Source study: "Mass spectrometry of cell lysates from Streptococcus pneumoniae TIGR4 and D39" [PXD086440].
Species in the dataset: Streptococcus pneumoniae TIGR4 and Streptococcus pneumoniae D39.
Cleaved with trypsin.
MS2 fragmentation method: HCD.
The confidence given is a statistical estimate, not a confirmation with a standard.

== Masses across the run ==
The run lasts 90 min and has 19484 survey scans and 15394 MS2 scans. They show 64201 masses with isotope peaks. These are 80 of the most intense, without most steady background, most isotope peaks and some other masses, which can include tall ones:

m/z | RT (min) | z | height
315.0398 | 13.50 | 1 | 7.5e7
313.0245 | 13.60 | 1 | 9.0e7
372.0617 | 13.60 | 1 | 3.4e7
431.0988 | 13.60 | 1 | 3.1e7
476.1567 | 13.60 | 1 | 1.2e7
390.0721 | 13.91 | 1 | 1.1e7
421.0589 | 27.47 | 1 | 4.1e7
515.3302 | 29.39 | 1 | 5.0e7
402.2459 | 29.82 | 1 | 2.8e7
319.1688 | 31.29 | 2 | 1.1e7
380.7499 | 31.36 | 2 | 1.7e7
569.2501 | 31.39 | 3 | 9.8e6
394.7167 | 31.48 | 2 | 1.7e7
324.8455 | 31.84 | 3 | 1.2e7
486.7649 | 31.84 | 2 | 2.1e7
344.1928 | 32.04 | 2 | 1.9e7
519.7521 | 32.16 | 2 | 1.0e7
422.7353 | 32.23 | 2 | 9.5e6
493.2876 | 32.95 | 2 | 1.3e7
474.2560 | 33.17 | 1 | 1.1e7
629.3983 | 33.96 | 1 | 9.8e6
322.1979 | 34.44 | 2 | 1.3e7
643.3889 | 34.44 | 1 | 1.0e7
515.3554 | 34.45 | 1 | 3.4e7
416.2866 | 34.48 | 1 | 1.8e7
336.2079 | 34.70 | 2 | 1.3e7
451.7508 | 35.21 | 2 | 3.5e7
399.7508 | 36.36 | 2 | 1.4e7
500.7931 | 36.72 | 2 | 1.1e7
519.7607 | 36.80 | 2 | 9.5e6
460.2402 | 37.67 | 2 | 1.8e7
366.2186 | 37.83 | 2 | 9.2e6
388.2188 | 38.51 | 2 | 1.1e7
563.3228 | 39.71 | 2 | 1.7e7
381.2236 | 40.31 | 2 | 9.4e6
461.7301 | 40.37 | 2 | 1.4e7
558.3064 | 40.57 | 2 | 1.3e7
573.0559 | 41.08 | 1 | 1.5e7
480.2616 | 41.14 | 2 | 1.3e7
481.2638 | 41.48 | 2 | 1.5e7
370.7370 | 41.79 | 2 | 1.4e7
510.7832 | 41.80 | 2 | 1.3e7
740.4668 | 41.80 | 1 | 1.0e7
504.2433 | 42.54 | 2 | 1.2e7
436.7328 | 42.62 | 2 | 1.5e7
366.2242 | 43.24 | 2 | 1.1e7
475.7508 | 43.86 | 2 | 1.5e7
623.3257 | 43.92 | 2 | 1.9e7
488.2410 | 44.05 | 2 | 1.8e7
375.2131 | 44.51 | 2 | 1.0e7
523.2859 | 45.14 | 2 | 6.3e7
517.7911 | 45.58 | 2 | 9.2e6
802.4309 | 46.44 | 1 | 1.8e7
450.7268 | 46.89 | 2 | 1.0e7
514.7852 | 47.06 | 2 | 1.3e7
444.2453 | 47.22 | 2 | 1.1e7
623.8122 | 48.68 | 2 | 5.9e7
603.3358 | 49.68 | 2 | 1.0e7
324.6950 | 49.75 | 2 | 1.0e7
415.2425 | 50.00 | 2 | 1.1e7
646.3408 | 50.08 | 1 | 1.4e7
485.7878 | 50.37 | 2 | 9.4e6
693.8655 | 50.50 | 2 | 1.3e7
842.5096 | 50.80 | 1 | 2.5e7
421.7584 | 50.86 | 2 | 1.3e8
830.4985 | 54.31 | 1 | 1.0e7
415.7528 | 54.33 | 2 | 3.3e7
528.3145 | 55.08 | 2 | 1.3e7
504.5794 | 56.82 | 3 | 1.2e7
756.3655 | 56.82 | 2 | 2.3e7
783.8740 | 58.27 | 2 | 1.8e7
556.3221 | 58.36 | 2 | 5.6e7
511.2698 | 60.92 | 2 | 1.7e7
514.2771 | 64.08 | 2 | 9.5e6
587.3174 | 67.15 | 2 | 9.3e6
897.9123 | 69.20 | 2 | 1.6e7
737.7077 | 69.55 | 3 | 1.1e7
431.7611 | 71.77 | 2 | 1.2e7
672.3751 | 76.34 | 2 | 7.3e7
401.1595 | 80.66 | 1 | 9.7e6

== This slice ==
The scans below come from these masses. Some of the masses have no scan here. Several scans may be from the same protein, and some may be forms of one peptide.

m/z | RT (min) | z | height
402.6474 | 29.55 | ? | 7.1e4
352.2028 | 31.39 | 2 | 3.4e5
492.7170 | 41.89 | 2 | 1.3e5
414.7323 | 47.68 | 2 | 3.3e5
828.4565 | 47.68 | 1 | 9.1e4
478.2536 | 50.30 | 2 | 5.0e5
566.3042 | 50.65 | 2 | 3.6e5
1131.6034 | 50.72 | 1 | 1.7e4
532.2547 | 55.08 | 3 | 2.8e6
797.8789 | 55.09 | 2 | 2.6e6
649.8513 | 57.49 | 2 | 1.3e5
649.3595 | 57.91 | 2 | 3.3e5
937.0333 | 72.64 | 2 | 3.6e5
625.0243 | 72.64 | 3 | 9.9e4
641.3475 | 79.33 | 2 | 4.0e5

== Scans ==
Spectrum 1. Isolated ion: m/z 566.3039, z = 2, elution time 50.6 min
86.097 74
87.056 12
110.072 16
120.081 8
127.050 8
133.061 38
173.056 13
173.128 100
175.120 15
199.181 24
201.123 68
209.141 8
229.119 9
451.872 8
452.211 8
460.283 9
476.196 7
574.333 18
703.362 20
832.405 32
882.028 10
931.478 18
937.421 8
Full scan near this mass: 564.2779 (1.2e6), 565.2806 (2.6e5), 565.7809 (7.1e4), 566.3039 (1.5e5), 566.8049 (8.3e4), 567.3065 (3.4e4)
Top candidate: SLVEENTALR
Posterior probability: 99%
Source protein: Replication initiation control protein YabA (yabA, Q04KY8)
Peak labels: a2 173.128, L/I immonium 86.097, b2 201.123, y7 832.405, y6 703.362, y5 574.333, y8 931.478, y1 175.120, N immonium 87.056, y4 460.283

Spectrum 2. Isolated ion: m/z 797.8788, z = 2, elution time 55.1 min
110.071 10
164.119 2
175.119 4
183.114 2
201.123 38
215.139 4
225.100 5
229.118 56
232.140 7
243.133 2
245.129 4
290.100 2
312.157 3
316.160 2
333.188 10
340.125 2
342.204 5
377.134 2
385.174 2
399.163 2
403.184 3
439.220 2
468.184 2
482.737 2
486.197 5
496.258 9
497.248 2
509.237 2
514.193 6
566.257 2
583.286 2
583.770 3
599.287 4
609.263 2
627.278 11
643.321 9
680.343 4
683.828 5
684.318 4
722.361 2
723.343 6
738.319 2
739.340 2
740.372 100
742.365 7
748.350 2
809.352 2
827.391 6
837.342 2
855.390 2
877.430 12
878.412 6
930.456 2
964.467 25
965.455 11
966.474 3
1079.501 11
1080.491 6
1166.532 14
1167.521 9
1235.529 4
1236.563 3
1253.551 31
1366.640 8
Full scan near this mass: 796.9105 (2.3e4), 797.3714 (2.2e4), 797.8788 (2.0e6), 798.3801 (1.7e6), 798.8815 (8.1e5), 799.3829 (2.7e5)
Top candidate: VEISSDSHPFYTGR
Posterior probability: 99%
Source protein: Large ribosomal subunit protein bL31B (rpmE2, Q04K26)
Peak labels: y6 740.372, b2 229.118, a2 201.123, y11 1253.551, y8 964.467, y10 1166.532, y7 877.430, y11++ 627.278, y9 1079.501, H immonium 110.071, y3 333.188, y4 496.258, y5 643.321, y12 1366.640, y2 232.140, y6-NH3 723.343, a8 827.391, y12++ 683.828, SH internal 225.100, b3 342.204, y1 175.119, EI-CO internal 215.139, PF internal 245.129, y11-H2O 1235.529, ISSD internal 403.184, y10++ 583.770, PFYT internal 509.237, y13-H2O++ 739.340, SSDS internal 377.134, y6-H2O 722.361, EI internal 243.133, SSD internal 290.100, y3-NH3 316.160, b8 855.390, y13++ 748.350, DSH internal 340.125, y8++ 482.737, y7++ 439.220

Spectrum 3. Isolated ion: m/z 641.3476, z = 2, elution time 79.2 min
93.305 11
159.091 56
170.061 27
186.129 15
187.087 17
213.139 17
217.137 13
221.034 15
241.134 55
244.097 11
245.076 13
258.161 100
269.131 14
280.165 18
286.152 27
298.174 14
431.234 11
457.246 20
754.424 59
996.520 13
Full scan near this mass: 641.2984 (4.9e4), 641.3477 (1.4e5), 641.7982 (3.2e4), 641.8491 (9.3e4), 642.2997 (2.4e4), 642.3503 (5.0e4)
Top candidate: WVEIPTVFYK
Posterior probability: 90%
Source protein: Pyrrolidone-carboxylate peptidase (pcp, Q04L55)
Peak labels: a2 258.161, y6 754.424, W immonium 159.091, b2 286.152, y3 457.246, PTV-H2O internal 280.165, PTV internal 298.174

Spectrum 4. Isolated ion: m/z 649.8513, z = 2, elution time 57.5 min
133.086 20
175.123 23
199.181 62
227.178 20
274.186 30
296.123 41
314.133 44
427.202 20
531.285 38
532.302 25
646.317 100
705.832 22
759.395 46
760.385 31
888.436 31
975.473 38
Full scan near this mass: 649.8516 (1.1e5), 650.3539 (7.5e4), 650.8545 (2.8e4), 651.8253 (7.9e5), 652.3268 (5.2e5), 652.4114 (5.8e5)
Top candidate: LLPSEIN[Deamidated]GAEVR
Posterior probability: 99%
Source protein: Pyrrolidone-carboxylate peptidase (pcp, Q04L55)
Peak labels: y6 646.317, a2 199.181, y7 759.395, PSE internal 314.133, PSE-H2O internal 296.123, y5 531.285, y9 975.473, y8 888.436, y2 274.186

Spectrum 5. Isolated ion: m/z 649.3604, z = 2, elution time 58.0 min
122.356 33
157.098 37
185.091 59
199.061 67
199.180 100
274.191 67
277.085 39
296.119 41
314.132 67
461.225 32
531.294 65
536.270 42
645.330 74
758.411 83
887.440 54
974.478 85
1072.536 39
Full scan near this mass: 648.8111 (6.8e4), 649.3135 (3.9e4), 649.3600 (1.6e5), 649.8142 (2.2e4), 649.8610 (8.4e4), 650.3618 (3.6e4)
Compared with scan 4, this peptide measures about 0.98 Da lighter. Shared peaks include that scan's y2 and y5. Moved by the same mass: scan 4's y6 to 645.330, y7 to 758.411, y9 to 974.478.
Top candidate: LLPSEINGAEVR
Posterior probability: 99%
Source protein: Pyrrolidone-carboxylate peptidase (pcp, Q04L55)
Peak labels: a2 199.180, y9 974.478, y7 758.411, y6 645.330, y2 274.191, PSE internal 314.132, y5 531.294, PS internal 185.091, y10++ 536.270, PS-CO internal 157.098

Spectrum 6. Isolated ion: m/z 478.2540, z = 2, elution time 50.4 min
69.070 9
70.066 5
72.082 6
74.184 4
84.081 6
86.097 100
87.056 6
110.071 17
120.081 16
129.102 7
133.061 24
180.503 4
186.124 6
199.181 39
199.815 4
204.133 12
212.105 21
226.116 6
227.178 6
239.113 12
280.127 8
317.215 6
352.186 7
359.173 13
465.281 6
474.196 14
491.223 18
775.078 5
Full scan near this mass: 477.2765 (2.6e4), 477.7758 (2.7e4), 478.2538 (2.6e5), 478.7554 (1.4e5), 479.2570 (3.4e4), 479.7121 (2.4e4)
Top candidate: none found

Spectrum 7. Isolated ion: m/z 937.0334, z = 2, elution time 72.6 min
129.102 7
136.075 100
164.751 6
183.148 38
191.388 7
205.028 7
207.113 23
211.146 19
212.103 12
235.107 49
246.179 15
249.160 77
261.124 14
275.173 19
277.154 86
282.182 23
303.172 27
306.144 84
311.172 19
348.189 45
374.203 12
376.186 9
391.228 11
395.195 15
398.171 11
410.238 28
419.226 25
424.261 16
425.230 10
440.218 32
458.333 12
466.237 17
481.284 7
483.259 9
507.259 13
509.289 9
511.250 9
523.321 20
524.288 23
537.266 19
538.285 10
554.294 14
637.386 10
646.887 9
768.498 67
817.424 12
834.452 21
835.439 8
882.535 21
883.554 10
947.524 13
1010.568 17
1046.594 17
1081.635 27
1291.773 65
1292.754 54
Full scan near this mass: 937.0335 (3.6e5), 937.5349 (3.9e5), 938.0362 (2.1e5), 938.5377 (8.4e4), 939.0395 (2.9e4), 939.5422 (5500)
Top candidate: YLYAAPIAQNPNVLVVK
Posterior probability: 99%
Source protein: ABC transporter, substrate-binding protein (SPD_0150, A0A0H2ZR50)
Peak labels: Y immonium 136.075, b2 277.154, YAA internal 306.144, a2 249.160, y7 768.498, y12 1291.773, LYA internal 348.189, b3 440.218, PIAQ internal 410.238, y10 1081.635, LYAA internal 419.226, API internal 282.182, y8 882.535, PNVLV internal 523.321, PNV internal 311.172, y2 246.179, y4 458.333, b4 511.250, a4 483.259, y1-H2O 129.102

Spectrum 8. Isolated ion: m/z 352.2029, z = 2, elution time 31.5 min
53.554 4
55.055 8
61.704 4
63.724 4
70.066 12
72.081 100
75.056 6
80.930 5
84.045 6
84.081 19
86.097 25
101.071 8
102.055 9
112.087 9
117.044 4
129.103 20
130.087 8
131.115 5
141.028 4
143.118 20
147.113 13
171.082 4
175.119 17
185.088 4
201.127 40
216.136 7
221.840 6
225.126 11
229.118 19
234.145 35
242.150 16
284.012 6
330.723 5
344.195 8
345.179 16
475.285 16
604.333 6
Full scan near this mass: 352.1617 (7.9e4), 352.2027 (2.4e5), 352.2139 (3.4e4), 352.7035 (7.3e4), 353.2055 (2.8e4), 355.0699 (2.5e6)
Top candidate: no confident match

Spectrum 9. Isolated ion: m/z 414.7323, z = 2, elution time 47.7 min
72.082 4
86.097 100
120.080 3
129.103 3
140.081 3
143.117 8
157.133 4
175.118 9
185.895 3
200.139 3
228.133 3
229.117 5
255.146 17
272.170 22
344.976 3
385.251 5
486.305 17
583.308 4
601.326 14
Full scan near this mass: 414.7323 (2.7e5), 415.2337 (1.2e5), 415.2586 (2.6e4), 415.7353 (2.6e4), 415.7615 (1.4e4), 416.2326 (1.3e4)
Top candidate: GGIDTIPR
Posterior probability: 99%
Source protein: Amino acid ABC transporter, permease protein (SPD_1330, A0A0H2ZNY7)
Peak labels: L/I immonium 86.097, y2 272.170, y2-NH3 255.146, y4 486.305, y5 601.326, y1 175.118, ID internal 229.117, y3 385.251, a3 200.139, b3 228.133

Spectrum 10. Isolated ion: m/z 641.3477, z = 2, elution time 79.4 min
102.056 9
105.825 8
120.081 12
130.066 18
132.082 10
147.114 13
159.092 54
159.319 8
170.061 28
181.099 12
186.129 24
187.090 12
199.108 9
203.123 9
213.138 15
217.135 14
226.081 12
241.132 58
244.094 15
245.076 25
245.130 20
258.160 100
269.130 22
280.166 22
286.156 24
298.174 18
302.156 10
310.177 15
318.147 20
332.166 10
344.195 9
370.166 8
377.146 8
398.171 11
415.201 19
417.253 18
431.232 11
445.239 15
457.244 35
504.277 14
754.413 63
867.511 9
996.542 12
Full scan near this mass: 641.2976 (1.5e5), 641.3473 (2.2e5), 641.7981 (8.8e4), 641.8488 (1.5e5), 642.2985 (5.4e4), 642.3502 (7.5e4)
Same precursor as scan 3 and at about the same time. Shared peaks include that scan's b2, y3 and y6.
Top candidate: WVEIPTVFYK
Posterior probability: 99%
Source protein: Pyrrolidone-carboxylate peptidase (pcp, Q04L55)
Peak labels: a2 258.160, y6 754.413, W immonium 159.092, y3 457.244, b2 286.156, PTV-H2O internal 280.166, b3 415.201, PTV internal 298.174, y2 310.177, y1 147.114, F immonium 120.081, y8 996.542, PT-H2O internal 181.099, y7 867.511, E immonium 102.056, PT internal 199.108

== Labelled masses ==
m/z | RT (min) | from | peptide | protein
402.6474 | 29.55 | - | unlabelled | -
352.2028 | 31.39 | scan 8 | unlabelled | -
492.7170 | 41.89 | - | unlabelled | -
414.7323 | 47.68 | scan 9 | GGIDTIPR | Amino acid ABC transporter, permease protein (A0A0H2ZNY7)
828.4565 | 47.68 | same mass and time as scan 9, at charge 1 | GGIDTIPR | Amino acid ABC transporter, permease protein (A0A0H2ZNY7)
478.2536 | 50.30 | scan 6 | unlabelled | -
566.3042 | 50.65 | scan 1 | SLVEENTALR | yabA
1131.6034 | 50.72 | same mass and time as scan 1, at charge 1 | SLVEENTALR | yabA
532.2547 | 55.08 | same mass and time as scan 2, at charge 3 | VEISSDSHPFYTGR | rpmE2
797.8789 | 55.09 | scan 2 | VEISSDSHPFYTGR | rpmE2
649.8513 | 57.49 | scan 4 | LLPSEIN[Deamidated]GAEVR | pcp
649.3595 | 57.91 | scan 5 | LLPSEINGAEVR | pcp
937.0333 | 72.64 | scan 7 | YLYAAPIAQNPNVLVVK | ABC transporter, substrate-binding protein (A0A0H2ZR50)
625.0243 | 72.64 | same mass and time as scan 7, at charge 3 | YLYAAPIAQNPNVLVVK | ABC transporter, substrate-binding protein (A0A0H2ZR50)
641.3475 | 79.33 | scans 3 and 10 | WVEIPTVFYK | pcp

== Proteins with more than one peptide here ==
- Scans 3, 4, 5 and 10: 2 peptides of Pyrrolidone-carboxylate peptidase (pcp, Q04L55). These scans cover residues 25-46 of its 214 residues.